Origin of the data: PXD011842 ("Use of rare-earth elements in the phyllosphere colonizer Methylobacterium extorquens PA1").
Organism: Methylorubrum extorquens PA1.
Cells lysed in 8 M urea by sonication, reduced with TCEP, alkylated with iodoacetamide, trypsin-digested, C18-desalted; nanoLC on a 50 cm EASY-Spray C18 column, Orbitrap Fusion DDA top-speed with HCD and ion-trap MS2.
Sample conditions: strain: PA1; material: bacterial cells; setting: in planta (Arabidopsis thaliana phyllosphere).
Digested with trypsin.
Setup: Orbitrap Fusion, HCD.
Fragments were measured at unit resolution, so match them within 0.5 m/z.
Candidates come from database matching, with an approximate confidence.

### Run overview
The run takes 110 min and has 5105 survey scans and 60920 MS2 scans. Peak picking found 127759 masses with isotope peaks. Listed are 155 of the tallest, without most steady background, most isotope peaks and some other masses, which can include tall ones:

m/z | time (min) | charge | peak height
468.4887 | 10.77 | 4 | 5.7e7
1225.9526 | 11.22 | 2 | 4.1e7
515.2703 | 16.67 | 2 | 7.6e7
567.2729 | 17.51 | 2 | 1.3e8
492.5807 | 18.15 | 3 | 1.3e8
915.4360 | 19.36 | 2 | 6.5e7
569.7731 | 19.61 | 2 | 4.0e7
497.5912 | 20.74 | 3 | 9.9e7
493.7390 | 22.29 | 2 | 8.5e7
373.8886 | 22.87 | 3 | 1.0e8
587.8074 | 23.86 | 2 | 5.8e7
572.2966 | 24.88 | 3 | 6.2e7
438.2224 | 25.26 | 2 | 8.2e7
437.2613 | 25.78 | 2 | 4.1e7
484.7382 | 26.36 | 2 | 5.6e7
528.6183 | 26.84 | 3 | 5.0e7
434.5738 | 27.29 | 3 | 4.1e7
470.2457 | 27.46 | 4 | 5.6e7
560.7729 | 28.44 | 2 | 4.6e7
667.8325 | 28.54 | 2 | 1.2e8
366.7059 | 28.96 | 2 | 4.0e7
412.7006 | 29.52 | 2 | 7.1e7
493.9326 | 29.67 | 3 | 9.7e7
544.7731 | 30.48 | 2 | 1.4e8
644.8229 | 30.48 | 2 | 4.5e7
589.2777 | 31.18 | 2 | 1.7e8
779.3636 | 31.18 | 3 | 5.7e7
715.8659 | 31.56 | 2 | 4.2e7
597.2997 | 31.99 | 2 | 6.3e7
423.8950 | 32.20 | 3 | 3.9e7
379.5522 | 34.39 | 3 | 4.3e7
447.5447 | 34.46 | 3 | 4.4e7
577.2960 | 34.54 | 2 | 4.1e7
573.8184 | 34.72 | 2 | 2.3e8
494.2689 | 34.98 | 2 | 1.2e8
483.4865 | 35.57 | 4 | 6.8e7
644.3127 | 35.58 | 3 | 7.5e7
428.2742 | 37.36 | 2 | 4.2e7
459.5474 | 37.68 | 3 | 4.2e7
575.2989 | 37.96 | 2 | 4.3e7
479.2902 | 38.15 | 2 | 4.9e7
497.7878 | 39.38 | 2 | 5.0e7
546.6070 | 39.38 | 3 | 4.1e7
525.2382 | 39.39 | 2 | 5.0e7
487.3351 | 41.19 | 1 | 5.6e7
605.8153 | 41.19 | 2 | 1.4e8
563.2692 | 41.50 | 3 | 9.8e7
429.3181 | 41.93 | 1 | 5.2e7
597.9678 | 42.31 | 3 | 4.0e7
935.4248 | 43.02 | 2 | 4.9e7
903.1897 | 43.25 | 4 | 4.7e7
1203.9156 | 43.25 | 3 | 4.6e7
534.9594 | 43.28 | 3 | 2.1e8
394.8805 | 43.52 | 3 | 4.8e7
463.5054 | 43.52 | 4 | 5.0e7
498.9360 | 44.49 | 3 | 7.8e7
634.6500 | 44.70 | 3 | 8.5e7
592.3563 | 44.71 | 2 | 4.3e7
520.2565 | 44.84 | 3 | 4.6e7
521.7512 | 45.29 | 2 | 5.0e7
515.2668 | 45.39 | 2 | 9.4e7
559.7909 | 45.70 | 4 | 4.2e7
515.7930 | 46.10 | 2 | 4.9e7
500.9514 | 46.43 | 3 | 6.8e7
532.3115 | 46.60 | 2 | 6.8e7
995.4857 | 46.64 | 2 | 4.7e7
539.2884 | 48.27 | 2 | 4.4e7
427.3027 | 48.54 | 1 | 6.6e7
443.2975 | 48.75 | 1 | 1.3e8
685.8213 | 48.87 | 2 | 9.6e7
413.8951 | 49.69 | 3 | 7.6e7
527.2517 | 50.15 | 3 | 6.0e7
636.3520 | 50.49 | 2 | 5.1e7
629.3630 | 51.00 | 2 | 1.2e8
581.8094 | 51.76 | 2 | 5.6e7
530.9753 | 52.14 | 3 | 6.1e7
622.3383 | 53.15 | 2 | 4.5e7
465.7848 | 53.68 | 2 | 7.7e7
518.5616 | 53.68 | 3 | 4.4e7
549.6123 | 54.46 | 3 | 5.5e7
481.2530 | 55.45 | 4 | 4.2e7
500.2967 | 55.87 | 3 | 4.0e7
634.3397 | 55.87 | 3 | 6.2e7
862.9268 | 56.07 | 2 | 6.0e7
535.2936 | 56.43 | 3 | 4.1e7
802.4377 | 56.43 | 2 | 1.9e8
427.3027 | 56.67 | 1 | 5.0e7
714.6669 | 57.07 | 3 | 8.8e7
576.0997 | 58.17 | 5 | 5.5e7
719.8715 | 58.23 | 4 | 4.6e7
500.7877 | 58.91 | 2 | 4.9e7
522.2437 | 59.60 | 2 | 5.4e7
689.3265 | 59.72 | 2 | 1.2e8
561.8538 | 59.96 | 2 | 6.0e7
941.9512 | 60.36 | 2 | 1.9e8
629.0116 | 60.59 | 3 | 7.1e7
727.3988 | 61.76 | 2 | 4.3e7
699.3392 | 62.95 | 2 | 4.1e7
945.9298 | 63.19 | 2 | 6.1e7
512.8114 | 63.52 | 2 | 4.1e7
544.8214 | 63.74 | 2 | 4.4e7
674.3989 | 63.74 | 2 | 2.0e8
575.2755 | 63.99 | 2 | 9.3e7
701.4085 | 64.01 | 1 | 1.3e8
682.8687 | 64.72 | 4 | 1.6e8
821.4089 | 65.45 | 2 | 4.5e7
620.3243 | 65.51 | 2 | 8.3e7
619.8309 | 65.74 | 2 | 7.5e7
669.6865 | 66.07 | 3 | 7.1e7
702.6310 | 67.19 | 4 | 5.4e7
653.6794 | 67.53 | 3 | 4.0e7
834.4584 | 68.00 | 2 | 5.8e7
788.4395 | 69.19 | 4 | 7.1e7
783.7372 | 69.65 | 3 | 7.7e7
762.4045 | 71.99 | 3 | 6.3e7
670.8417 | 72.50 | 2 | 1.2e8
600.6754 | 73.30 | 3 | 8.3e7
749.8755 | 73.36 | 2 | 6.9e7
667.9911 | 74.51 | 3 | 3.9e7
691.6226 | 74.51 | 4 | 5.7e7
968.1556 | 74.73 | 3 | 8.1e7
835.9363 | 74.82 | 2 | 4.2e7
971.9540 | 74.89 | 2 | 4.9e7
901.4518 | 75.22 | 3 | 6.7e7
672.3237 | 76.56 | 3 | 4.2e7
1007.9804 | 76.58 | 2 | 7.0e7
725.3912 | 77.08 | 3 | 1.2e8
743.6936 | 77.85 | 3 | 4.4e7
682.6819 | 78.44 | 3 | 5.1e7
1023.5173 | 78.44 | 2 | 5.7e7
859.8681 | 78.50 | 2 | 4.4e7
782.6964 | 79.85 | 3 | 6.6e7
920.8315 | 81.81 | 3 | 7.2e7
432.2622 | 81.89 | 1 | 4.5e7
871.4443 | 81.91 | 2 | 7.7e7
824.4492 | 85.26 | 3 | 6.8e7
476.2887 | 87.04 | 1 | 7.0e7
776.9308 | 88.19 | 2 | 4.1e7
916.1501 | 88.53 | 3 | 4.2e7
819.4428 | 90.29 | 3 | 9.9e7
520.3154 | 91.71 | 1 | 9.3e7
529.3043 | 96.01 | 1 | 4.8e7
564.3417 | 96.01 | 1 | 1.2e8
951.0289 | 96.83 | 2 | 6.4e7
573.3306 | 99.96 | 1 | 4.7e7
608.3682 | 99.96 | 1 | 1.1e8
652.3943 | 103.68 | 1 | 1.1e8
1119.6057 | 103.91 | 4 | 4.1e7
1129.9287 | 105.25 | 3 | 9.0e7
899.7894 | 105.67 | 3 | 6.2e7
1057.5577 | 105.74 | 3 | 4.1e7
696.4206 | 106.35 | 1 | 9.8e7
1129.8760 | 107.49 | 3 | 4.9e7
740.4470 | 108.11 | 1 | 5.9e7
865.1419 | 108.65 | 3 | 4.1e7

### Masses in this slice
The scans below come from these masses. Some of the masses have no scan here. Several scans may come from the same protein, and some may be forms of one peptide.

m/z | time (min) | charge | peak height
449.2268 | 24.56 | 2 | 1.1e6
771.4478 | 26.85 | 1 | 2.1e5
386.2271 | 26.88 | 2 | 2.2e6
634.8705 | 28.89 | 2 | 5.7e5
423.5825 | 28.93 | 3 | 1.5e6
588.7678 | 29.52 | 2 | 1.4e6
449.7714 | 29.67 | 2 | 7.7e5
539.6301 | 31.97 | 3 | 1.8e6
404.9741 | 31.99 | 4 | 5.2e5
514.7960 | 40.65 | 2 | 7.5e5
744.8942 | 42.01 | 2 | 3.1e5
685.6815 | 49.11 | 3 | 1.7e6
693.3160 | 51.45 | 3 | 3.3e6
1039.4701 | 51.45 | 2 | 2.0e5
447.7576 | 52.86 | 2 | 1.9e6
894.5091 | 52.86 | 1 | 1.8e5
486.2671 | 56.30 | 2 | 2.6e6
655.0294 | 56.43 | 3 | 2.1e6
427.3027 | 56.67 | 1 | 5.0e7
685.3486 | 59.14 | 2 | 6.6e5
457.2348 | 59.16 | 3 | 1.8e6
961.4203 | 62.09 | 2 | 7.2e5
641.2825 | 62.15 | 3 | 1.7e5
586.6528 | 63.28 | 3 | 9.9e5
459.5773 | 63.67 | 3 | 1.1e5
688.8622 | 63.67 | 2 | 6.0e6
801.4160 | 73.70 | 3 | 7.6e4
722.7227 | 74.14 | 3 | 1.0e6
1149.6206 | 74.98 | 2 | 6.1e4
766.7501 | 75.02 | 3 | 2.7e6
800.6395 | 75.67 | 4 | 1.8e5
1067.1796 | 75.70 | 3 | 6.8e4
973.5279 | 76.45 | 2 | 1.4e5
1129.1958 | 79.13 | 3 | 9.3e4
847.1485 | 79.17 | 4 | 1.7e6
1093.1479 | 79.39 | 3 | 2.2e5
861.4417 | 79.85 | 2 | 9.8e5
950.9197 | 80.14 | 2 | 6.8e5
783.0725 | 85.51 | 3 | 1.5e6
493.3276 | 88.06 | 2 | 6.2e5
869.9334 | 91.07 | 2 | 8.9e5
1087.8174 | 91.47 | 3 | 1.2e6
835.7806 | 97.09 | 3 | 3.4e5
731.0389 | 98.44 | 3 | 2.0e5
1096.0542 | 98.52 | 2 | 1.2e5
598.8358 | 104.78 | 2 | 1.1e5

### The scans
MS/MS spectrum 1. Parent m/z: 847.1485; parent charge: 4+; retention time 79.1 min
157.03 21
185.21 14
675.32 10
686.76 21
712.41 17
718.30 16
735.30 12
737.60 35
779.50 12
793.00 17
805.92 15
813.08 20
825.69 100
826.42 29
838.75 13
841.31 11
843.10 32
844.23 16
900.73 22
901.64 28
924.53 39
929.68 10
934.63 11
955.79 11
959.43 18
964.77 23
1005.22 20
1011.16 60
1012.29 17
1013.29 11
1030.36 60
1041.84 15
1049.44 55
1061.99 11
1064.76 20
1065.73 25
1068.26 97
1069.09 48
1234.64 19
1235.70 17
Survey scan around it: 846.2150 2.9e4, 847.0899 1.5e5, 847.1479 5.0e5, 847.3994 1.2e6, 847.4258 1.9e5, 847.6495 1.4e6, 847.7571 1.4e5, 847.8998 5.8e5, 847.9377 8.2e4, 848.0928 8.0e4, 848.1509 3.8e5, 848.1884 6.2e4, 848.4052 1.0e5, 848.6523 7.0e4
Fragment assignments: 779.50 -> y6, 1234.64 -> y11, 901.64 -> y18^2+, 959.43 -> y19^2+, 900.73 -> y26^3+, 924.53 -> y27^3+, 1011.16 -> y29^3+, 1068.26 -> y32^3+, 185.21 -> b2, 735.30 -> b15^2+, 793.00 -> b16^2+, 964.77 -> b21^2+, 718.30 -> b23^3+, 157.03 -> a2 or y1-18, 1064.76 -> y9 or y21^2+, 1235.70 -> y11 isotope
Proposed peptides:
1. SPGGGPYAGLDREPDDGSGAASHGLDGLIQSFER | 0.90

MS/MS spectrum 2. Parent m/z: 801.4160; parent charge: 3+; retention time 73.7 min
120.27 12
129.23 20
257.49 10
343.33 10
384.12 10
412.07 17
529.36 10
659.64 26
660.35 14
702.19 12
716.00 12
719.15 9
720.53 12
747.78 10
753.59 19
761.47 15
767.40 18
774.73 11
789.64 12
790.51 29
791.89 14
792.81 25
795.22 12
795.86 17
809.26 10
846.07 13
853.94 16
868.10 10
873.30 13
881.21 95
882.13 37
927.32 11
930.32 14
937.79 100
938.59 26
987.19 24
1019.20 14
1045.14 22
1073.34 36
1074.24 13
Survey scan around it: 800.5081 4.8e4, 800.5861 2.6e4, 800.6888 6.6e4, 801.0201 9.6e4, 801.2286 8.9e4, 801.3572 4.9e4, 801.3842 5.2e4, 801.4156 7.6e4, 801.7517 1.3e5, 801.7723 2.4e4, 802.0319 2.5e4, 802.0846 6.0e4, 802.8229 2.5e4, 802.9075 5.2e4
Fragment assignments: 659.64 -> y12^2+, 809.26 -> y14^2+, 881.21 -> y16^2+, 937.79 -> y17^2+, 987.19 -> y18^2+, 1073.34 -> y20^2+, 753.59 -> y21^3+, 529.36 -> b6, 774.73 -> b16^2+, 716.00 -> y13^2+ or y20^3+
Proposed peptides:
1. SGLGDVIGSWIGHGPNREIAPNR | 0.90

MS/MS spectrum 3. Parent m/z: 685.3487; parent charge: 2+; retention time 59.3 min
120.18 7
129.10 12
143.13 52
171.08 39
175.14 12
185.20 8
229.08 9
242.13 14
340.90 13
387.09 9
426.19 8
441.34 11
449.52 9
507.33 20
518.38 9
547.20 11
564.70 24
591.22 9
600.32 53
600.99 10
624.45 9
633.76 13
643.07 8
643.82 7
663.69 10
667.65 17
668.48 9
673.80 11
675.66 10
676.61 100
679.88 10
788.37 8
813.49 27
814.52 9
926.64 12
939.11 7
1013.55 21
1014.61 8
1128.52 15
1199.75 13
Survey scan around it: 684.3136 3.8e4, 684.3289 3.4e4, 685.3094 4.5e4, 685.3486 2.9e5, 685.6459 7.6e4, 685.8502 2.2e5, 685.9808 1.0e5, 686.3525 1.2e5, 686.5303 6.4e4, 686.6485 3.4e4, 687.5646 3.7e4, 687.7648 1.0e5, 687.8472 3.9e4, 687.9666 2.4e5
Fragment assignments: 175.14 -> y1, 547.20 -> y4, 813.49 -> y6, 926.64 -> y7, 1013.55 -> y8, 507.33 -> y8^2+, 1128.52 -> y9, 564.70 -> y9^2+, 1199.75 -> y10, 600.32 -> y10^2+, 171.08 -> b2, 242.13 -> b3, 426.19 -> b5-18, 143.13 -> a2, 676.61 -> precursor-18^2+, 814.52 -> y6 isotope, 1014.61 -> y8 isotope
Proposed peptides:
1. GIADSIEHC(cam)VLR | 0.99

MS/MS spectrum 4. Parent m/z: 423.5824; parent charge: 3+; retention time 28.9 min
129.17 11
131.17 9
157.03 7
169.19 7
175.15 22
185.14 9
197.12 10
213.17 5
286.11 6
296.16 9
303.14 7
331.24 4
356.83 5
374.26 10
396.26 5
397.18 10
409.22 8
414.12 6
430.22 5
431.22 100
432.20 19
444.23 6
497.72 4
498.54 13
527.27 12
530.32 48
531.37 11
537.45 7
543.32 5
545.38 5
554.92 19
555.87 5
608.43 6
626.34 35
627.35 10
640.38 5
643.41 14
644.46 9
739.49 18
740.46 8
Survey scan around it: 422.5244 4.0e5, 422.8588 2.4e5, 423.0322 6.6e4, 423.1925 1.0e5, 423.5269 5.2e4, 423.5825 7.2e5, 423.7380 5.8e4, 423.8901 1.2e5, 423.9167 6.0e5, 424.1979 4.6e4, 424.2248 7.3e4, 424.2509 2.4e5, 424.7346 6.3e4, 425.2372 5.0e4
Fragment assignments: 175.15 -> y1, 374.26 -> y3, 431.22 -> y4, 530.32 -> y5, 643.41 -> y6, 331.24 -> b3, 527.27 -> b5, 626.34 -> b6, 739.49 -> b7, 286.11 -> y2-17, 185.14 -> b2-18, 608.43 -> b6-18, 432.20 -> y4 isotope, 531.37 -> y5 isotope, 627.35 -> b6 isotope, 740.46 -> b7 isotope
Proposed peptides:
1. SDKPVVLVGAQR | 0.99

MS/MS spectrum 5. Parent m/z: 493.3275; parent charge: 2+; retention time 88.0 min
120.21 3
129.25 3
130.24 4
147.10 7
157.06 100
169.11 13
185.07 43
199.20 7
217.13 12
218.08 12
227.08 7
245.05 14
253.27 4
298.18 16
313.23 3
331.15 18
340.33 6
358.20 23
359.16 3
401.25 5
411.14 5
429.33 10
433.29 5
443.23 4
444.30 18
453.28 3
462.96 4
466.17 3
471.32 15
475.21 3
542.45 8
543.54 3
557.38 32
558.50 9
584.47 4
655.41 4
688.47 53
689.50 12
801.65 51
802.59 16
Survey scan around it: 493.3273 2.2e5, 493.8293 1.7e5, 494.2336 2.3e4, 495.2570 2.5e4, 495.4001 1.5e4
Fragment assignments: 147.10 -> y1, 331.15 -> y3, 444.30 -> y4, 557.38 -> y5, 688.47 -> y6, 801.65 -> y7, 185.07 -> b2, 298.18 -> b3, 429.33 -> b4, 542.45 -> b5, 655.41 -> b6, 313.23 -> y3-18, 411.14 -> b4-18, 157.06 -> a2, 543.54 -> b5 isotope, 558.50 -> y5 isotope, 689.50 -> y6 isotope, 802.59 -> y7 isotope
Proposed peptides:
1. ALLMLLLAK | 0.99

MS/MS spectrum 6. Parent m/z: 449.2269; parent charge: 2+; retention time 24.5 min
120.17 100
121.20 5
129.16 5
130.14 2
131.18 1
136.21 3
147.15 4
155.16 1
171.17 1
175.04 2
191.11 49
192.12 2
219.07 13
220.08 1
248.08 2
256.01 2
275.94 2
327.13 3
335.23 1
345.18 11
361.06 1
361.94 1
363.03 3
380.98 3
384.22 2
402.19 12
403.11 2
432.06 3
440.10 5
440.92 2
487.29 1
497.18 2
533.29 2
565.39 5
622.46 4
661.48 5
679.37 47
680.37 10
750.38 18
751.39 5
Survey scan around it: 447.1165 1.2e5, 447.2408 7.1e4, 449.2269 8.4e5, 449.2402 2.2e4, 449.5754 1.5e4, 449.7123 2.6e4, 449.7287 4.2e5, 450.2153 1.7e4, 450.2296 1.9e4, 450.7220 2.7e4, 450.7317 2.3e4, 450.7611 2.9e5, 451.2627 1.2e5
Fragment assignments: 147.15 -> y1, 345.18 -> y3, 402.19 -> y4, 565.39 -> y5, 679.37 -> y7, 750.38 -> y8, 219.07 -> b2, 129.16 -> y1-18, 327.13 -> y3-18, 384.22 -> y4-18, 661.48 -> y7-18, 191.11 -> a2, 136.21 -> immonium Y, 403.11 -> y4 isotope, 680.37 -> y7 isotope
Proposed peptides:
1. FAGGYGPTK | 0.99

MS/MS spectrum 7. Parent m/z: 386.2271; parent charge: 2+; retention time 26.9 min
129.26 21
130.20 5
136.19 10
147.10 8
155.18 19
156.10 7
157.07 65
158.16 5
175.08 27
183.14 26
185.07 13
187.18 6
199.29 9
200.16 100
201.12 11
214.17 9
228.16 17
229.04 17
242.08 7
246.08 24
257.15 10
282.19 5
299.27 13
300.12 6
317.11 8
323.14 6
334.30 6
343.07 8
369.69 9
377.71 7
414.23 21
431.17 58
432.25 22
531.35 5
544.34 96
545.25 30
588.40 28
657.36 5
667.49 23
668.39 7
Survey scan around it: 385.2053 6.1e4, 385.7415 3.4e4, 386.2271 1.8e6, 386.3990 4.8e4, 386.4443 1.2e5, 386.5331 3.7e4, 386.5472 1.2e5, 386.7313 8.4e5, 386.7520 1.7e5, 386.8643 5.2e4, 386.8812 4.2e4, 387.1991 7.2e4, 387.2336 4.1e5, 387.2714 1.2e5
Fragment assignments: 175.08 -> y1, 246.08 -> y2, 317.11 -> y3, 431.17 -> y4, 544.34 -> y5, 657.36 -> y6, 228.16 -> b2, 157.07 -> y1-18, 323.14 -> b3-18, 200.16 -> a2, 432.25 -> y4 isotope, 545.25 -> y5 isotope
Proposed peptides:
1. NLLNAAR | 0.99

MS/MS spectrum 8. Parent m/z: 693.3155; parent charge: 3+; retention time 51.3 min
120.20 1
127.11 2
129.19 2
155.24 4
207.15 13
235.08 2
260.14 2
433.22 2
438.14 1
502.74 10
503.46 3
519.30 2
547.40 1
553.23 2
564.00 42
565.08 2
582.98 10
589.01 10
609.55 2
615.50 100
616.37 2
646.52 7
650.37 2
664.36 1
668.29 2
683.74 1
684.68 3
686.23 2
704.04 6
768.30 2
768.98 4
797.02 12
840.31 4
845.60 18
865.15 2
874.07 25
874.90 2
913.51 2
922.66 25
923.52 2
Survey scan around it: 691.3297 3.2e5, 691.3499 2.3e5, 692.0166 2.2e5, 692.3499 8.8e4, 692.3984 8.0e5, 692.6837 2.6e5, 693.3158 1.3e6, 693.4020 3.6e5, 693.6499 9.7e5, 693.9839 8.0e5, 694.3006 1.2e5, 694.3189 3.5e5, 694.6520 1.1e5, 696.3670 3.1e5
Fragment assignments: 502.74 -> y9^2+, 589.01 -> y11^2+, 646.52 -> y12^2+, 704.04 -> y13^2+, 797.02 -> y15^2+, 845.60 -> y16^2+, 564.00 -> y16^3+, 874.07 -> y17^2+, 582.98 -> y17^3+, 922.66 -> y18^2+, 615.50 -> y18^3+, 207.15 -> a2
Proposed peptides:
1. SFPGPGEDDGDLGGFNQGRR | 0.90

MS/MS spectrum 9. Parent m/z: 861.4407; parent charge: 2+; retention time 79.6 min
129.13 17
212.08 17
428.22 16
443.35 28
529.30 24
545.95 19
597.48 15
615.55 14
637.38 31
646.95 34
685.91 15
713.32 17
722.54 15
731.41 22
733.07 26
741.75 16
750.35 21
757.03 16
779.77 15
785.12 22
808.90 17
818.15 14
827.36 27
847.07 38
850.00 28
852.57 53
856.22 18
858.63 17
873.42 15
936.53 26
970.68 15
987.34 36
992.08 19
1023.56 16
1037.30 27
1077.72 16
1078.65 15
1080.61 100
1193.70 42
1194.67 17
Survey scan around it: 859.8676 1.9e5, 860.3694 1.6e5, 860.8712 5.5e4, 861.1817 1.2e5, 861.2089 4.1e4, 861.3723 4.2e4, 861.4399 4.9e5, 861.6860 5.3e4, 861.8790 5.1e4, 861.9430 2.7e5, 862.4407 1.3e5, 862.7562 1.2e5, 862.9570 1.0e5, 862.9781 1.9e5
Relative to scan 2, this peptide measures about 680.36 Da lighter. Shared peaks include scan 2's b6. Moved by the same mass, divided by the ion's charge: that scan's y17^2+ to 597.48 (y11^2+ here), y18^2+ to 646.95 (y12^2+ here), y20^2+ to 733.07 (y14^2+ here).
Fragment assignments: 443.35 -> y4, 637.38 -> y6, 750.35 -> y7, 936.53 -> y8, 1023.56 -> y9, 1080.61 -> y10, 1193.70 -> y11, 597.48 -> y11^2+, 646.95 -> y12^2+, 733.07 -> y14^2+, 818.15 -> y16^2+, 529.30 -> b6, 852.57 -> precursor-18^2+, 1194.67 -> y11 isotope
Proposed peptides:
1. SGLGDVIGSWIGHGPNR | 0.99

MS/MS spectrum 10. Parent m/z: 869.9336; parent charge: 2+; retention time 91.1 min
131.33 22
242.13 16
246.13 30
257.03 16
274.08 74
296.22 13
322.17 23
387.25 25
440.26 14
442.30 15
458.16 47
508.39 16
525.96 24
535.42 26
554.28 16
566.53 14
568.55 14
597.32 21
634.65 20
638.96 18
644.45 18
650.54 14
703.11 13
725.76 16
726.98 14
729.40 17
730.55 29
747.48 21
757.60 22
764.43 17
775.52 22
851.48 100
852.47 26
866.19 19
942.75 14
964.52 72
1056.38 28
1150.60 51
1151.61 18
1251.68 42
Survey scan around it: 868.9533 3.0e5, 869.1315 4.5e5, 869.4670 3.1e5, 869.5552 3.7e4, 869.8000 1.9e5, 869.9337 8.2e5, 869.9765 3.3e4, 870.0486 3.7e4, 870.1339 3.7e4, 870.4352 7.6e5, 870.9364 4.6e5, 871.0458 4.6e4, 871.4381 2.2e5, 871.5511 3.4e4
Fragment assignments: 322.17 -> y2, 535.42 -> y4, 650.54 -> y5, 764.43 -> y6, 851.48 -> y7, 964.52 -> y8, 1150.60 -> y9, 1251.68 -> y10, 274.08 -> b2, 387.25 -> b3, 775.52 -> b6, 246.13 -> a2, 747.48 -> a6, 852.47 -> y7 isotope, 1151.61 -> y9 isotope
Proposed peptides:
1. IC(cam)LTTWLSNDNVFR | 0.99

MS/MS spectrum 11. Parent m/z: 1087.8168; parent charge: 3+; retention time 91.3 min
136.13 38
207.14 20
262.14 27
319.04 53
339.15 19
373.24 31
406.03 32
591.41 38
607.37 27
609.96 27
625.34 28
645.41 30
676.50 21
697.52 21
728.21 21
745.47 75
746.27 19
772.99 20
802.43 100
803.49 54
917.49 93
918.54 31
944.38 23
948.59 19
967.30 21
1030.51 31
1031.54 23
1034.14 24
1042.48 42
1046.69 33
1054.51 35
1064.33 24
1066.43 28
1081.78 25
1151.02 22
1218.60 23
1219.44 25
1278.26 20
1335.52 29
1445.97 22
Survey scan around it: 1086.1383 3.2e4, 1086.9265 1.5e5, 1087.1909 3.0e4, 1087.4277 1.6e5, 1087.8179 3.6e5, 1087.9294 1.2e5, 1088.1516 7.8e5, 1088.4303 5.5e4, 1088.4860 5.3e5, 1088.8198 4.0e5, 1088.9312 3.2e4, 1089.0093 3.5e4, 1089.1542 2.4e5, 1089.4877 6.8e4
Fragment assignments: 262.14 -> y2, 319.04 -> y3, 591.41 -> y7, 745.47 -> y9, 373.24 -> y9^2+, 802.43 -> y10, 917.49 -> y11, 1030.51 -> y12, 1218.60 -> y14, 609.96 -> y14^2+, 645.41 -> y15^2+, 339.15 -> b4, 625.34 -> b7, 607.37 -> b7-18, 1066.43 -> b12-17, 746.27 -> y9 isotope, 803.49 -> y10 isotope, 918.54 -> y11 isotope, 1031.54 -> y12 isotope
Proposed peptides:
1. SGPPSQASEAGNDLGGDFGDLAGMLDGPGGGASGSR | 0.90

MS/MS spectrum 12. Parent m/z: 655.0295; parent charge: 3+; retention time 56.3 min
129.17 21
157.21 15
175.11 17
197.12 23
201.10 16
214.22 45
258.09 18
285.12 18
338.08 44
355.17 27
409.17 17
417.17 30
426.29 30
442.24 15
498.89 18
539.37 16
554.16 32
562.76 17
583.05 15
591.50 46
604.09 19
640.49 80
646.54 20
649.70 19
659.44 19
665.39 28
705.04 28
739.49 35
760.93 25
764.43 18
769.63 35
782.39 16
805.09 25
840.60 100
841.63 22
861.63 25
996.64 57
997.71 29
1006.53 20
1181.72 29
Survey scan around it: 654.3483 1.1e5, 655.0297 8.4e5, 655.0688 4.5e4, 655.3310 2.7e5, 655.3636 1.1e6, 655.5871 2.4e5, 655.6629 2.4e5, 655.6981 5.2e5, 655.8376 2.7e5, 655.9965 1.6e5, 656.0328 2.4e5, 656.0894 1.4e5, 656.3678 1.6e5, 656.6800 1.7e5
Fragment assignments: 175.11 -> y1, 426.29 -> y3, 539.37 -> y4, 640.49 -> y5, 739.49 -> y6, 840.60 -> y7, 996.64 -> y9, 498.89 -> y9^2+, 1181.72 -> y11, 591.50 -> y11^2+, 705.04 -> y14^2+, 805.09 -> y16^2+, 861.63 -> y17^2+, 355.17 -> b3, 782.39 -> b8, 157.21 -> y1-18, 665.39 -> b7-18, 764.43 -> b8-18, 604.09 -> b13-18^2+, 214.22 -> a2, 562.76 -> y10^2+ or b12^2+, 769.63 -> y15^2+ or b16^2+, 841.63 -> y7 isotope, 997.71 -> y9 isotope
Proposed peptides:
1. QILAEGAVGQGVTVTLNHR | 0.99

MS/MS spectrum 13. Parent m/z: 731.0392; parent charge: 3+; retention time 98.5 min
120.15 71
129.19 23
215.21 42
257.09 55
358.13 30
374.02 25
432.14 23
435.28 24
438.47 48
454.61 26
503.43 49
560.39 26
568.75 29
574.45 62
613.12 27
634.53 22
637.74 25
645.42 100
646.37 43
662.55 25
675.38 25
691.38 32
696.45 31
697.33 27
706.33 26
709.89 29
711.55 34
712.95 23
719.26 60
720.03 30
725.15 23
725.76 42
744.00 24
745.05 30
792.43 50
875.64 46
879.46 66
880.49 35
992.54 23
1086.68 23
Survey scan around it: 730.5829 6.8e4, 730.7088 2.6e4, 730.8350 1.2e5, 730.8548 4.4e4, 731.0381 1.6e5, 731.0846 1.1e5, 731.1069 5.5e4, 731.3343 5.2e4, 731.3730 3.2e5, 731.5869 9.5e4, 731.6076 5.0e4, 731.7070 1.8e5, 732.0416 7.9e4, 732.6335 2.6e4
Fragment assignments: 374.02 -> y3, 503.43 -> y4, 574.45 -> y5, 645.42 -> y6, 792.43 -> y7, 879.46 -> y8, 992.54 -> y9, 129.19 -> b2, 257.09 -> b3, 1086.68 -> b12, 691.38 -> b15-18^2+, 725.15 -> precursor-18^3+, 120.15 -> immonium F, 880.49 -> y8 isotope
Proposed peptides:
1. GAQVTGADISADLLSFAAEQAR | 0.99

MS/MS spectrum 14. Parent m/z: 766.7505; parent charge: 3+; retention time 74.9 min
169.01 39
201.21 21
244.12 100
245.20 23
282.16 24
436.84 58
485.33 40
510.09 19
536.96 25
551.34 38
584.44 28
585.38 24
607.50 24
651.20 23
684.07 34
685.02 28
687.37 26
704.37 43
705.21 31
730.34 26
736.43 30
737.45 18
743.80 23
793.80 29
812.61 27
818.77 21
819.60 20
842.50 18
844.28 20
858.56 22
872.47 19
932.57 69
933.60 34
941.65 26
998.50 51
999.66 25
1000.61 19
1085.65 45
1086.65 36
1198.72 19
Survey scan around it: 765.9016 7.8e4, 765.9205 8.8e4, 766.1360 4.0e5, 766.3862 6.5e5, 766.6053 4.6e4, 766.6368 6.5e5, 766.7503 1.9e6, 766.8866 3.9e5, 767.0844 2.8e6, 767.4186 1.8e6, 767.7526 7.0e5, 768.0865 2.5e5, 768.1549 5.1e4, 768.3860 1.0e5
Fragment assignments: 244.12 -> y2, 485.33 -> y5, 584.44 -> y6, 812.61 -> y8, 941.65 -> y9, 998.50 -> y10, 1085.65 -> y11, 1198.72 -> y12, 684.07 -> y14^2+, 736.43 -> b7, 932.57 -> b9, 607.50 -> b12^2+, 651.20 -> b13^2+, 743.80 -> b15^2+, 201.21 -> a2, 737.45 -> b7 isotope, 933.60 -> b9 isotope, 999.66 -> y10 isotope, 1086.65 -> y11 isotope
Proposed peptides:
1. LDPTTHAPVPALSGEDLVAAVPK | 0.90

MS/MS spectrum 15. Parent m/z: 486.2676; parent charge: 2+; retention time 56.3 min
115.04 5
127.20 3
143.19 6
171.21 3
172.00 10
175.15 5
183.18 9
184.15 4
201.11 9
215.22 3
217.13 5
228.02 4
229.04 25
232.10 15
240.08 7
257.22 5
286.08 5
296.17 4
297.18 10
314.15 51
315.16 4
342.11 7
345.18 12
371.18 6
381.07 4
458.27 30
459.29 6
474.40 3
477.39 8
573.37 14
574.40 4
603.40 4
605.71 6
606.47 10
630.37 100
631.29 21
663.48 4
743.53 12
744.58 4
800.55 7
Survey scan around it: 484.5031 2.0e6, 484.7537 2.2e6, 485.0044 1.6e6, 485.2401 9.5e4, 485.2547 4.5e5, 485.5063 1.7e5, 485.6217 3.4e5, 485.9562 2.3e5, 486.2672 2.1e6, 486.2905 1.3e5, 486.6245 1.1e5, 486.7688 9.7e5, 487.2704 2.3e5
Fragment assignments: 175.15 -> y1, 232.10 -> y2, 345.18 -> y3, 458.27 -> y4, 573.37 -> y5, 630.37 -> y6, 743.53 -> y7, 800.55 -> y8, 115.04 -> b2, 172.00 -> b3, 229.04 -> b4, 342.11 -> b5, 381.07 -> b6-18, 201.11 -> a4, 314.15 -> a5, 371.18 -> a6, 477.39 -> precursor-18^2+, 459.29 -> y4 isotope, 574.40 -> y5 isotope, 631.29 -> y6 isotope, 744.58 -> y7 isotope
Proposed peptides:
1. GGGGLGDILGR | 0.99

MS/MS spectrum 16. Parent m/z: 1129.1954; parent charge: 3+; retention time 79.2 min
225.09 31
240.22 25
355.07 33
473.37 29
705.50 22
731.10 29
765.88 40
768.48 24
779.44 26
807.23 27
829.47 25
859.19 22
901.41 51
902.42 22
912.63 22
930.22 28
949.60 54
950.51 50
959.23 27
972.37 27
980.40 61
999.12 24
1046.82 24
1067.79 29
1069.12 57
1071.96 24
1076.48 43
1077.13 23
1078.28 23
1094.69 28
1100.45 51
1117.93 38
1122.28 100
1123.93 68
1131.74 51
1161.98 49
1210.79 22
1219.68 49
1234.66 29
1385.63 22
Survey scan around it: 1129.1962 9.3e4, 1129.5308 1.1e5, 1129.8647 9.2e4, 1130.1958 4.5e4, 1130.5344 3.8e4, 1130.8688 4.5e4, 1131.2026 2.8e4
The same neutral mass as scan 1, in a different charge state and at about the same time. Shared peaks include scan 1's y6, y11, y18^2+ and y19^2+.
Fragment assignments: 779.44 -> y6, 949.60 -> y8, 1234.66 -> y11, 901.41 -> y18^2+, 959.23 -> y19^2+, 1385.63 -> y27^2+, 1100.45 -> y33^3+, 972.37 -> b11, 1076.48 -> b23^2+, 1161.98 -> b25^2+, 999.12 -> b22-18^2+, 829.47 -> y16^2+ or a10
Proposed peptides:
1. SPGGGPYAGLDREPDDGSGAASHGLDGLIQSFER | 0.90

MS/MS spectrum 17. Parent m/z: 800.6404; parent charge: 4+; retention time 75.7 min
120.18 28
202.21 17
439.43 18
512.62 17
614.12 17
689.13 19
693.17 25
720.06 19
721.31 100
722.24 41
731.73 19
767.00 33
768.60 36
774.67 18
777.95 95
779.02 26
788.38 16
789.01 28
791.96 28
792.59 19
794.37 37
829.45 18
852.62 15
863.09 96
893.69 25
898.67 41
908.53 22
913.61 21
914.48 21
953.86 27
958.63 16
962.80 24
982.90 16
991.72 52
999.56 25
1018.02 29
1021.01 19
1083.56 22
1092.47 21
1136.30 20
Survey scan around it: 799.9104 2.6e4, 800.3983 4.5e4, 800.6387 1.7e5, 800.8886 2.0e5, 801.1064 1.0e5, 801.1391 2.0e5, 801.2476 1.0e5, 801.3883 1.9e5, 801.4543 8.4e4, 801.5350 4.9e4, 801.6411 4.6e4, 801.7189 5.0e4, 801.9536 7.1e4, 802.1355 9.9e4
Fragment assignments: 693.17 -> y11^2+, 721.31 -> y12^2+, 863.09 -> y15^2+, 898.67 -> y16^2+, 962.80 -> y17^2+, 991.72 -> y18^2+, 1092.47 -> y20^2+, 767.00 -> b15^2+, 908.53 -> b18^2+, 999.56 -> b9-18, 120.18 -> immonium F
Proposed peptides:
1. THTSNVETFNSGEAGILGYVDEDRVVFSR | 0.90

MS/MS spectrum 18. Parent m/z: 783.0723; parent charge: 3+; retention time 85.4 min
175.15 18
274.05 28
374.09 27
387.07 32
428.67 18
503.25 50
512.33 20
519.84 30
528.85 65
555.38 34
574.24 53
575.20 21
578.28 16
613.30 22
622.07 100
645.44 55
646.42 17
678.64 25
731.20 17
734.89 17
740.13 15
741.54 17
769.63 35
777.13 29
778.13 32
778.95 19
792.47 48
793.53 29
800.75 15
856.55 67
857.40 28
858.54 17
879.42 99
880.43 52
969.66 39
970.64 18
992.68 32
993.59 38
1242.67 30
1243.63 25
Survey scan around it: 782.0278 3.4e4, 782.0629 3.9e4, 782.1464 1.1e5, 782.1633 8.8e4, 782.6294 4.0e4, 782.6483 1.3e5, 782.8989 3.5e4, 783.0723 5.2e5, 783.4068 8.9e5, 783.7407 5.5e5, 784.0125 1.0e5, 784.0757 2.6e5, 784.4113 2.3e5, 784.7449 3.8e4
Relative to scan 13, the neutral mass is about 156.10 Da heavier. Shared peaks include scan 13's y3, y4, y5, y6, y7, y8 and y9. Shifted by that mass: scan 13's b12 to 1242.67 (b13 here).
Fragment assignments: 175.15 -> y1, 374.09 -> y3, 503.25 -> y4, 574.24 -> y5, 645.44 -> y6, 792.47 -> y7, 879.42 -> y8, 992.68 -> y9, 512.33 -> b5, 741.54 -> b8, 856.55 -> b9, 428.67 -> b9^2+, 969.66 -> b10, 528.85 -> b11^2+, 1242.67 -> b13, 622.07 -> b13^2+, 678.64 -> b14^2+, 734.89 -> b15^2+, 519.84 -> b11-18^2+, 555.38 -> b12-18^2+, 769.63 -> b16-18^2+, 777.13 -> precursor-18^3+, 575.20 -> y5 isotope, 793.53 -> y7 isotope, 857.40 -> b9 isotope, 880.43 -> y8 isotope, 970.64 -> b10 isotope, 1243.63 -> b13 isotope
Proposed peptides:
1. RGAQVTGADISADLLSFAAEQAR | 0.99

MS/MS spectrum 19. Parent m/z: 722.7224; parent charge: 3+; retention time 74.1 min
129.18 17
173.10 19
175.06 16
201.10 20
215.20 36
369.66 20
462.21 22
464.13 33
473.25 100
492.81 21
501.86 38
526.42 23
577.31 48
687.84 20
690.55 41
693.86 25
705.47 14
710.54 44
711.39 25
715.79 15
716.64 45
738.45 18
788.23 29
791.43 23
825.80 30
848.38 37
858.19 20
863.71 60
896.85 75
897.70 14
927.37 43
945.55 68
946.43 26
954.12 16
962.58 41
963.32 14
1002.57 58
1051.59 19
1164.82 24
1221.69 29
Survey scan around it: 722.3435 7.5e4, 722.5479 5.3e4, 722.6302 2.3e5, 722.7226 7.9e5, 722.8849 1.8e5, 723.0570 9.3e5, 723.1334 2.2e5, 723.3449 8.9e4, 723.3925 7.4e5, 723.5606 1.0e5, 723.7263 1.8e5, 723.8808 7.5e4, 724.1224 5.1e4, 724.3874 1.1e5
Fragment assignments: 175.06 -> y1, 462.21 -> y4, 577.31 -> y5, 690.55 -> y6, 791.43 -> y7, 848.38 -> y8, 945.55 -> y9, 473.25 -> y9^2+, 1002.57 -> y10, 501.86 -> y10^2+, 927.37 -> y18^2+, 962.58 -> y19^2+, 1051.59 -> b10, 526.42 -> b10^2+, 1221.69 -> b12, 896.85 -> b18^2+, 492.81 -> y10-18^2+, 215.20 -> a2, 946.43 -> y9 isotope
Proposed peptides:
1. EIAPNRLADALGPGTLDSLSR | 0.99

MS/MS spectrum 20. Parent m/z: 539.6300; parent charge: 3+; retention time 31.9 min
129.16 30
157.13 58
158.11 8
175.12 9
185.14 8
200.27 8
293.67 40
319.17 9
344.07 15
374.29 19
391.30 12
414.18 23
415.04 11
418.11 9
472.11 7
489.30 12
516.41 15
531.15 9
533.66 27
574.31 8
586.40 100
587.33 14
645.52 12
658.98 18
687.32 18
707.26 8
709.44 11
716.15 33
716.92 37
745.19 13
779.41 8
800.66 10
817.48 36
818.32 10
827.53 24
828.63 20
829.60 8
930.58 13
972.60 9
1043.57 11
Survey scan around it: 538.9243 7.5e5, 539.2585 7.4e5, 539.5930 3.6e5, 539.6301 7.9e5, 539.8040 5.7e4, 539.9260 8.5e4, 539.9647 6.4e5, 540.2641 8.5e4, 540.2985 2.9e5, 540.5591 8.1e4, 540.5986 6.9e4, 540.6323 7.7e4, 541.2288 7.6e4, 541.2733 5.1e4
Fragment assignments: 175.12 -> y1, 374.29 -> y3, 489.30 -> y4, 586.40 -> y5, 293.67 -> y5^2+, 687.32 -> y6, 972.60 -> y9, 1043.57 -> y10, 709.44 -> y14^2+, 745.19 -> y15^2+, 200.27 -> b2, 129.16 -> b3^2+, 574.31 -> b6, 817.48 -> b9, 930.58 -> b10, 516.41 -> b11^2+, 157.13 -> y1-18, 645.52 -> y12^2+ or b7, 533.66 -> precursor-18^3+, 587.33 -> y5 isotope, 818.32 -> b9 isotope
Proposed peptides:
1. KAGAVFAGDLTPDKAR | 0.99

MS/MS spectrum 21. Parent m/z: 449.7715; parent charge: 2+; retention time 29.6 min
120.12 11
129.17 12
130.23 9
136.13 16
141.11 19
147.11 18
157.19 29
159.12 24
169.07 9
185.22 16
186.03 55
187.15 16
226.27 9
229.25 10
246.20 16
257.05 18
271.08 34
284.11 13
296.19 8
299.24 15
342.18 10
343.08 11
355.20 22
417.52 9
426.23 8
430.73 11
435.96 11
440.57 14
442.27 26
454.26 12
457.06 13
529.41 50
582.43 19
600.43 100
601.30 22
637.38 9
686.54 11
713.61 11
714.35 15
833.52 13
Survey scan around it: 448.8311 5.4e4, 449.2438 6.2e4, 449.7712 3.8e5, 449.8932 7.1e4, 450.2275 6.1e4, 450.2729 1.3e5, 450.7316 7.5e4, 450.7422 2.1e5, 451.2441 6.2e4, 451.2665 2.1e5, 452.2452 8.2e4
Fragment assignments: 147.11 -> y1, 246.20 -> y2, 442.27 -> y4, 529.41 -> y5, 600.43 -> y6, 713.61 -> y7, 186.03 -> b3, 299.24 -> b4, 457.06 -> b6, 129.17 -> y1-18, 229.25 -> y2-17, 582.43 -> y6-18, 271.08 -> a4, 601.30 -> y6 isotope
Proposed peptides:
1. GGALASPVVK | 0.99

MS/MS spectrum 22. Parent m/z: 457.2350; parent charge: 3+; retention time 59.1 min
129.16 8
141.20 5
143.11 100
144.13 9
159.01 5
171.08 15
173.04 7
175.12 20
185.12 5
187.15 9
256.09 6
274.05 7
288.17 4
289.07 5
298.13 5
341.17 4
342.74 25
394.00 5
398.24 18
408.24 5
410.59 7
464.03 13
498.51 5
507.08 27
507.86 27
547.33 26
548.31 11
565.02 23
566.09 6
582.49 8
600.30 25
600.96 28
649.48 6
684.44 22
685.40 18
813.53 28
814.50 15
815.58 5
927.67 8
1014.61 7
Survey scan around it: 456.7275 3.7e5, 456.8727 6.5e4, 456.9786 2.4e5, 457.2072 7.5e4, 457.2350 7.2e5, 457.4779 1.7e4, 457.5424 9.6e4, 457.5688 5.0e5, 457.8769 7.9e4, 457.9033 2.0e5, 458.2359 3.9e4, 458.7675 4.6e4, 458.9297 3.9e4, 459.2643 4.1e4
Same neutral mass as scan 3, in a different charge state and at about the same time. The peaks in common include scan 3's b2, y1, y4, y6, y8^2+, y9^2+ and y10^2+.
Fragment assignments: 175.12 -> y1, 288.17 -> y2, 547.33 -> y4, 684.44 -> y5, 342.74 -> y5^2+, 813.53 -> y6, 464.03 -> y7^2+, 507.08 -> y8^2+, 565.02 -> y9^2+, 600.30 -> y10^2+, 171.08 -> b2, 398.24 -> y6-18^2+, 498.51 -> y8-18^2+, 143.11 -> a2, 548.31 -> y4 isotope, 814.50 -> y6 isotope
Proposed peptides:
1. GIADSIEHC(cam)VLR | 0.99

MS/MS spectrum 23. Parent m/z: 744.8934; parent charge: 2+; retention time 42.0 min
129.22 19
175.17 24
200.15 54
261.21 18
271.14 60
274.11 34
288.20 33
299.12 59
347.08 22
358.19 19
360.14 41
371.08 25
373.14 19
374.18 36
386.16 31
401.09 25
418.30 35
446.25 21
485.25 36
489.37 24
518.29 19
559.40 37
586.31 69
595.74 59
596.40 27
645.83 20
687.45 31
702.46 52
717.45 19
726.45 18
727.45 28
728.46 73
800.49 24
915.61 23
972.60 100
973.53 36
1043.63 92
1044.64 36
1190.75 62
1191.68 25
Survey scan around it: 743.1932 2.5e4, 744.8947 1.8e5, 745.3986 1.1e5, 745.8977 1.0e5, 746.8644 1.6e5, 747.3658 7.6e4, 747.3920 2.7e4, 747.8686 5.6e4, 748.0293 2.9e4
Relative to scan 20, this peptide measures about 128.10 Da lighter. The peaks in common include scan 20's y1, y3, y4, y5, y6, y9 and y10. Shifted by that mass, divided by the ion's charge: scan 20's b6 to 446.25 (b5 here), y14^2+ to 645.83 (y12^2+ here).
Fragment assignments: 175.17 -> y1, 374.18 -> y3, 489.37 -> y4, 586.31 -> y5, 687.45 -> y6, 800.49 -> y7, 401.09 -> y7^2+, 915.61 -> y8, 972.60 -> y9, 1043.63 -> y10, 1190.75 -> y11, 595.74 -> y11^2+, 645.83 -> y12^2+, 129.22 -> b2, 200.15 -> b3, 299.12 -> b4, 446.25 -> b5, 418.30 -> a5, 973.53 -> y9 isotope, 1044.64 -> y10 isotope, 1191.68 -> y11 isotope
Proposed peptides:
1. AGAVFAGDLTPDKAR | 0.99

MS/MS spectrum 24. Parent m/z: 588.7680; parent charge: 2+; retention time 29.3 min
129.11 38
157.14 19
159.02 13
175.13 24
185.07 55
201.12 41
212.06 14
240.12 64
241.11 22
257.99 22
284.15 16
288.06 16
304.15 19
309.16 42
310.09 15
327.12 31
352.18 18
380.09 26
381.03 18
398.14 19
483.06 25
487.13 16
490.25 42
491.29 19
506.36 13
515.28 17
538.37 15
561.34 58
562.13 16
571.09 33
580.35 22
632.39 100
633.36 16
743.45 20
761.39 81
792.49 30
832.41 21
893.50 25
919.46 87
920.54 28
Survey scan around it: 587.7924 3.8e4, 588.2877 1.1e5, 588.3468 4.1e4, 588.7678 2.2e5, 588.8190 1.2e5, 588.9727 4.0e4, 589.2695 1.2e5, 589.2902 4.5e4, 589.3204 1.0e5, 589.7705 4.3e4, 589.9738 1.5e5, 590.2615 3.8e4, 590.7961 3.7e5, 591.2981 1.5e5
Fragment assignments: 175.13 -> y1, 304.15 -> y2, 490.25 -> y3, 561.34 -> y4, 632.39 -> y5, 761.39 -> y6, 832.41 -> y7, 919.46 -> y8, 257.99 -> b2, 157.14 -> y1-18, 743.45 -> y6-18, 515.28 -> y9-18^2+, 240.12 -> b2-18, 327.12 -> b3-18, 398.14 -> b4-18, 159.02 -> immonium W, 491.29 -> y3 isotope, 633.36 -> y5 isotope, 920.54 -> y8 isotope
Proposed peptides:
1. EQSAEAAWER | 0.99

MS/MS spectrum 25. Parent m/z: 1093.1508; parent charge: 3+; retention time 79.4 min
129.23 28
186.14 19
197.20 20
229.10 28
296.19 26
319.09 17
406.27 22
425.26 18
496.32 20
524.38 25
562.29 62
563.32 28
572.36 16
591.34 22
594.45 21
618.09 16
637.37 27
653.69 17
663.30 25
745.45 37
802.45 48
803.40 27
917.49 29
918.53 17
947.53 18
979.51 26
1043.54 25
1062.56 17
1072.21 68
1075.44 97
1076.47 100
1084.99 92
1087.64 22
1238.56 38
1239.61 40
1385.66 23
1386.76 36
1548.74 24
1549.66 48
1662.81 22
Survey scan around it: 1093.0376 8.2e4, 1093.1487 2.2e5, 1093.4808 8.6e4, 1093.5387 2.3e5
Relative to scan 11, the neutral mass is about 16.00 Da heavier. The peaks in common include scan 11's y3, y7, y9, y10 and y11. Moved by the same mass, divided by the ion's charge: scan 11's y14^2+ to 618.09, y15^2+ to 653.69.
Fragment assignments: 319.09 -> y3, 406.27 -> y4, 591.34 -> y7, 296.19 -> y7^2+, 745.45 -> y9, 802.45 -> y10, 917.49 -> y11, 618.09 -> y14^2+, 653.69 -> y15^2+, 1238.56 -> b26^2+, 1087.64 -> precursor-18^3+, 803.40 -> y10 isotope, 918.53 -> y11 isotope
Proposed peptides:
1. SGPPSQASEAGNDLGGDFGDLAGM(ox)LDGPGGGASGSR | 0.60

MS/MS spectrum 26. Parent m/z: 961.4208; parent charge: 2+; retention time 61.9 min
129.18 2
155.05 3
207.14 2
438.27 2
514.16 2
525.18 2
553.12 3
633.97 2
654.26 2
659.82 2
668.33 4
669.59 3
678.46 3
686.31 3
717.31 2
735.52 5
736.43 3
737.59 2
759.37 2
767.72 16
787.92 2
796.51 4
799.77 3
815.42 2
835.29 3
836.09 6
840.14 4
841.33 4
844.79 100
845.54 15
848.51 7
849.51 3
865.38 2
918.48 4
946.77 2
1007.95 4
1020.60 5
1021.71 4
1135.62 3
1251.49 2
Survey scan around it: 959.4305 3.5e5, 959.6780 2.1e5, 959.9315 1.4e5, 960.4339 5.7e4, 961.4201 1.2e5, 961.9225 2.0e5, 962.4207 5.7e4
Fragment assignments: 678.46 -> y6, 735.52 -> y7, 848.51 -> y8, 1020.60 -> y10, 1135.62 -> y11, 767.72 -> y15^2+, 844.79 -> y17^2+, 654.26 -> b7-18, 207.14 -> a2, 759.37 -> a8, 736.43 -> y7 isotope, 849.51 -> y8 isotope, 1021.71 -> y10 isotope
Proposed peptides:
1. SFPGPGEDDGDLGGFNQGR | 0.90

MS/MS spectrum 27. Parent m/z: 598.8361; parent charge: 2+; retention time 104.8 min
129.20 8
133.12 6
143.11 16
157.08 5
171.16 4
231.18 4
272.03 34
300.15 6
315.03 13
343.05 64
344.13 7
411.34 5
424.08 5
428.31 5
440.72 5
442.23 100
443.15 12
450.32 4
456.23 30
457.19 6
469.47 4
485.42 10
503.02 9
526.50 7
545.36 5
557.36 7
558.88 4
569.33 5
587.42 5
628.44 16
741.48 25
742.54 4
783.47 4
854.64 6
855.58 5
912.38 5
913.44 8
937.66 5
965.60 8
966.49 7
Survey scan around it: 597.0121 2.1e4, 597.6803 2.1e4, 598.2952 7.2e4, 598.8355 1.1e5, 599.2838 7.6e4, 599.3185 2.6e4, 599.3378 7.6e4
Fragment assignments: 442.23 -> y4, 557.36 -> y5, 628.44 -> y6, 741.48 -> y7, 854.64 -> y8, 272.03 -> b2, 343.05 -> b3, 456.23 -> b4, 569.33 -> b5, 129.20 -> a1, 428.31 -> a4, 315.03 -> a3 or y6^2+, 443.15 -> y4 isotope, 457.19 -> b4 isotope, 742.54 -> y7 isotope
Proposed peptides:
1. (carb)-LDALLADPGIR | 0.90

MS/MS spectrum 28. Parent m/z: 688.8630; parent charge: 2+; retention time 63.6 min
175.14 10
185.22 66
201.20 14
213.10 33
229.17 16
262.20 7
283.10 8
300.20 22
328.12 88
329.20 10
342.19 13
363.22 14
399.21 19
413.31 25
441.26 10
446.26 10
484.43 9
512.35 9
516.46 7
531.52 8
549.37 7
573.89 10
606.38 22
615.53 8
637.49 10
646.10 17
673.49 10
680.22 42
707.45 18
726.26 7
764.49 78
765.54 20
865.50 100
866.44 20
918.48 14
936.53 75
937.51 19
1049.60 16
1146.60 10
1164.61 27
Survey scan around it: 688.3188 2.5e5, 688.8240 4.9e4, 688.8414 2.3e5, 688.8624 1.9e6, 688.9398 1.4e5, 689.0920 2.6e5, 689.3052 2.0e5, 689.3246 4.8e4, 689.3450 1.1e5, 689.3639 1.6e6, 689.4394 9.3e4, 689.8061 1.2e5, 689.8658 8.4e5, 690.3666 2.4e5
Fragment assignments: 175.14 -> y1, 262.20 -> y2, 363.22 -> y3, 549.37 -> y4, 606.38 -> y5, 707.45 -> y6, 764.49 -> y7, 865.50 -> y8, 936.53 -> y9, 1049.60 -> y10, 1164.61 -> y11, 213.10 -> b2, 328.12 -> b3, 441.26 -> b4, 512.35 -> b5, 531.52 -> y4-18, 918.48 -> y9-18, 516.46 -> y10-18^2+, 1146.60 -> y11-18, 573.89 -> y11-18^2+, 185.22 -> a2, 300.20 -> a3, 413.31 -> a4, 484.43 -> a5, 680.22 -> precursor-18^2+, 765.54 -> y7 isotope, 866.44 -> y8 isotope, 937.51 -> y9 isotope
Proposed peptides:
1. VLDLATGTGWTSR | 0.99

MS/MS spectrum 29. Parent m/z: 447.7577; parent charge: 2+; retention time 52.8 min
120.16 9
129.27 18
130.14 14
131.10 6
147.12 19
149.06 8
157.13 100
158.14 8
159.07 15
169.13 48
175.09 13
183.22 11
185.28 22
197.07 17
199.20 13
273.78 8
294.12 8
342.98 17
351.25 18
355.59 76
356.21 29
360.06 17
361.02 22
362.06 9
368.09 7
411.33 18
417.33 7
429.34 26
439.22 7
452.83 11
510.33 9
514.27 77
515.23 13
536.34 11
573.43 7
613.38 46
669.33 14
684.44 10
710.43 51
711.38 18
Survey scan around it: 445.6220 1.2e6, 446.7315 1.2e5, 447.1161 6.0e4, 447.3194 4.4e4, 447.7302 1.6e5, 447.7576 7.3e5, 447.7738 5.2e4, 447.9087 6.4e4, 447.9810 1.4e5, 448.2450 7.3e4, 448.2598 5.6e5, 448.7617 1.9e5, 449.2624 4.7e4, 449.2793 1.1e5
Fragment assignments: 147.12 -> y1, 294.12 -> y2, 351.25 -> y3, 514.27 -> y4, 613.38 -> y5, 710.43 -> y6, 355.59 -> y6^2+, 185.28 -> b2, 157.13 -> a2, 573.43 -> a6, 120.16 -> immonium F, 515.23 -> y4 isotope, 711.38 -> y6 isotope
Proposed peptides:
1. ALPVYGFK | 0.98

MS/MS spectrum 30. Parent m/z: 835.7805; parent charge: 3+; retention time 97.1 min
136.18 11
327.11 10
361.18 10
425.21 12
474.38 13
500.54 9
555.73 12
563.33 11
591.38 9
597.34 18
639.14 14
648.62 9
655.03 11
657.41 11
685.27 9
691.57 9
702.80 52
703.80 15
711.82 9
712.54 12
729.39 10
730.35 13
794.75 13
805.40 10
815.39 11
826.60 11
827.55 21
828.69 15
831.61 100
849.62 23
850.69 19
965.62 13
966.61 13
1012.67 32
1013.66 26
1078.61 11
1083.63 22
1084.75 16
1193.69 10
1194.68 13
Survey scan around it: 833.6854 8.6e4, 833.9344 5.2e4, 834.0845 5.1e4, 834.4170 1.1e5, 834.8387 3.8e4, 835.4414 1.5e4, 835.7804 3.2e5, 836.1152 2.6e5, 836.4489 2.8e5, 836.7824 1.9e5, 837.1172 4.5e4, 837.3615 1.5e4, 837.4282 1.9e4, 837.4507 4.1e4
Fragment assignments: 474.38 -> y4, 849.62 -> y7, 1012.67 -> y8, 591.38 -> b6, 965.62 -> b10, 1078.61 -> b11, 1193.69 -> b12, 597.34 -> b12^2+, 711.82 -> b14^2+, 831.61 -> y7-18, 702.80 -> b14-18^2+, 136.18 -> immonium Y, 1013.66 -> y8 isotope
Proposed peptides:
1. GAIVLHGTDTLDQTAYFLDLTLK | 0.99

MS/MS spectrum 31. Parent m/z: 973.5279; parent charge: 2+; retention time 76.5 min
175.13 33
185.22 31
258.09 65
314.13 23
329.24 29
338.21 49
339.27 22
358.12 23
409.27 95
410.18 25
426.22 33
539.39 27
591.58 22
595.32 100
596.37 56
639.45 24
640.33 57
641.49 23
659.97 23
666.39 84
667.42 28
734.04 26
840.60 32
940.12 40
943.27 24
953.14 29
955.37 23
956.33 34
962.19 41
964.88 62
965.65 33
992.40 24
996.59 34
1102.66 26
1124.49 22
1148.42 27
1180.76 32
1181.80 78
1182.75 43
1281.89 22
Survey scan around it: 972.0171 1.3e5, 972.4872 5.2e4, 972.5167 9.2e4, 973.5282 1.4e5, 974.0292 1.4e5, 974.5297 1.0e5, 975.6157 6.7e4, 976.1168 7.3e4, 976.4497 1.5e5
Compared with scan 12, this peptide measures about 17.03 Da lighter. Shared peaks include that scan's y1, y3, y4, y5, y7, y9, y11 and y11^2+. Moved by the same mass: scan 12's b3 to 338.21.
Fragment assignments: 175.13 -> y1, 426.22 -> y3, 539.39 -> y4, 640.33 -> y5, 840.60 -> y7, 996.59 -> y9, 1124.49 -> y10, 1181.80 -> y11, 591.58 -> y11^2+, 338.21 -> b3, 409.27 -> b4, 595.32 -> b6, 666.39 -> b7, 964.88 -> precursor-18^2+, 410.18 -> b4 isotope, 641.49 -> y5 isotope, 667.42 -> b7 isotope, 1182.75 -> y11 isotope
Proposed peptides:
1. (pyro)-QILAEGAVGQGVTVTLNHR | 0.99

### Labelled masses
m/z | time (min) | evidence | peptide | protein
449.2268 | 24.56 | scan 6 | FAGGYGPTK | Class I SAM-dependent methyltransferase (A0A2N9AUF8)
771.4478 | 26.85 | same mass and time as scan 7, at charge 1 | NLLNAAR | Asparaginase (A0AAX3WD34)
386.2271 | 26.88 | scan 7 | NLLNAAR | Asparaginase (A0AAX3WD34)
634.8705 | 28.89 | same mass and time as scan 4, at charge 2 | SDKPVVLVGAQR | Asparaginase (A0AAX3WD34)
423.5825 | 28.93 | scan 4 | SDKPVVLVGAQR | Asparaginase (A0AAX3WD34)
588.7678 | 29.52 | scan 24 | EQSAEAAWER | Class I SAM-dependent methyltransferase (A0A2N9AUF8)
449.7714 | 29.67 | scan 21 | GGALASPVVK | DUF937 domain-containing protein (A0A2N9AKY9)
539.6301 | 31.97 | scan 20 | KAGAVFAGDLTPDKAR | Asparaginase (A0AAX3WD34)
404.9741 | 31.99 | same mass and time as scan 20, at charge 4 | KAGAVFAGDLTPDKAR | Asparaginase (A0AAX3WD34)
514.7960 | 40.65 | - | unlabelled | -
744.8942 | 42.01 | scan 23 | AGAVFAGDLTPDKAR | Asparaginase (A0AAX3WD34)
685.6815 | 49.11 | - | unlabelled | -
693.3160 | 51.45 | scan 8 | SFPGPGEDDGDLGGFNQGRR | DUF937 domain-containing protein (A0A2N9AKY9)
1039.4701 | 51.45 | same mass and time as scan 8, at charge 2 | SFPGPGEDDGDLGGFNQGRR | DUF937 domain-containing protein (A0A2N9AKY9)
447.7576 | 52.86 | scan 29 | ALPVYGFK | Asparaginase (A0AAX3WD34)
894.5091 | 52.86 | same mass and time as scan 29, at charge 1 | ALPVYGFK | Asparaginase (A0AAX3WD34)
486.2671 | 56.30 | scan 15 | GGGGLGDILGR | DUF937 domain-containing protein (A0A2N9AKY9)
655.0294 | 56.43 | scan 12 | QILAEGAVGQGVTVTLNHR | Asparaginase (A0AAX3WD34)
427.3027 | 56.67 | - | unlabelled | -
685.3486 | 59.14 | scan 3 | GIADSIEHC(cam)VLR | Class I SAM-dependent methyltransferase (A0A2N9AUF8)
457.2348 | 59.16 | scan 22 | GIADSIEHC(cam)VLR | Class I SAM-dependent methyltransferase (A0A2N9AUF8)
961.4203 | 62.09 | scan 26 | SFPGPGEDDGDLGGFNQGR | DUF937 domain-containing protein (A0A2N9AKY9)
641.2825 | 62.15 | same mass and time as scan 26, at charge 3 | SFPGPGEDDGDLGGFNQGR | DUF937 domain-containing protein (A0A2N9AKY9)
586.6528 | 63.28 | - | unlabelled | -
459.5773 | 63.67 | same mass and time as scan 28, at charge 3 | VLDLATGTGWTSR | Class I SAM-dependent methyltransferase (A0A2N9AUF8)
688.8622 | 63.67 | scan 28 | VLDLATGTGWTSR | Class I SAM-dependent methyltransferase (A0A2N9AUF8)
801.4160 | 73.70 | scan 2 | SGLGDVIGSWIGHGPNREIAPNR | DUF937 domain-containing protein (A0A2N9AKY9)
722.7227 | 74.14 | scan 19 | EIAPNRLADALGPGTLDSLSR | DUF937 domain-containing protein (A0A2N9AKY9)
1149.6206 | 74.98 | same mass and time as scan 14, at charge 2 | LDPTTHAPVPALSGEDLVAAVPK | Asparaginase (A0AAX3WD34)
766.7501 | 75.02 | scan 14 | LDPTTHAPVPALSGEDLVAAVPK | Asparaginase (A0AAX3WD34)
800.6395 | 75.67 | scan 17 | THTSNVETFNSGEAGILGYVDEDRVVFSR | Asparaginase (A0AAX3WD34)
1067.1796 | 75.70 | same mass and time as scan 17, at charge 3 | THTSNVETFNSGEAGILGYVDEDRVVFSR | Asparaginase (A0AAX3WD34)
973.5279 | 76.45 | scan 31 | (pyro)-QILAEGAVGQGVTVTLNHR | Asparaginase (A0AAX3WD34)
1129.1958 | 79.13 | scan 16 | SPGGGPYAGLDREPDDGSGAASHGLDGLIQSFER | DUF937 domain-containing protein (A0A2N9AKY9)
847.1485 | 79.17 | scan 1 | SPGGGPYAGLDREPDDGSGAASHGLDGLIQSFER | DUF937 domain-containing protein (A0A2N9AKY9)
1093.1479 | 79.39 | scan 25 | SGPPSQASEAGNDLGGDFGDLAGM(ox)LDGPGGGASGSR (uncertain) | DUF937 domain-containing protein (A0A2N9AKY9), if the peptide is right
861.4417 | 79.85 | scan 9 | SGLGDVIGSWIGHGPNR | DUF937 domain-containing protein (A0A2N9AKY9)
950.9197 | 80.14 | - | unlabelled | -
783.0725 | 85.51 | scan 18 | RGAQVTGADISADLLSFAAEQAR | Class I SAM-dependent methyltransferase (A0A2N9AUF8)
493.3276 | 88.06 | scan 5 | ALLMLLLAK | DUF937 domain-containing protein (A0A2N9AKY9)
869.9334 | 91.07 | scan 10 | IC(cam)LTTWLSNDNVFR | Class I SAM-dependent methyltransferase (A0A2N9AUF8)
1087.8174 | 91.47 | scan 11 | SGPPSQASEAGNDLGGDFGDLAGMLDGPGGGASGSR | DUF937 domain-containing protein (A0A2N9AKY9)
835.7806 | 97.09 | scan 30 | GAIVLHGTDTLDQTAYFLDLTLK | Asparaginase (A0AAX3WD34)
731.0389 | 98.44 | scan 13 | GAQVTGADISADLLSFAAEQAR | Class I SAM-dependent methyltransferase (A0A2N9AUF8)
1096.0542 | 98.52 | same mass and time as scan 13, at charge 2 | GAQVTGADISADLLSFAAEQAR | Class I SAM-dependent methyltransferase (A0A2N9AUF8)
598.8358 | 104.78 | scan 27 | (carb)-LDALLADPGIR | Asparaginase (A0AAX3WD34)

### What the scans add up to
- Scans 1, 2, 5, 8, 9, 11, 15, 16, 19, 21 and 26: 10 peptides of DUF937 domain-containing protein (TK0001_1414, A0A2N9AKY9, Methylorubrum extorquens). These scans cover residues 21-50 and 59-186 of its 225 residues. Scan 25 may belong here too.
- Scans 3, 6, 10, 13, 18, 22, 24 and 28: 7 peptides of Class I SAM-dependent methyltransferase (KEC54_09560, A0A2N9AUF8, Methylorubrum extorquens). These scans cover residues 29-40, 49-61, 66-88, 143-156 and 206-224 of its 269 residues.
- Scans 4, 7, 12, 14, 17, 20, 23, 27, 29, 30 and 31: 10 peptides of Asparaginase (KEC54_24210, A0AAX3WD34, Methylorubrum extorquens). These scans cover residues 44-66, 98-143, 155-180, 190-218, 299-306 and 314-329 of its 355 residues.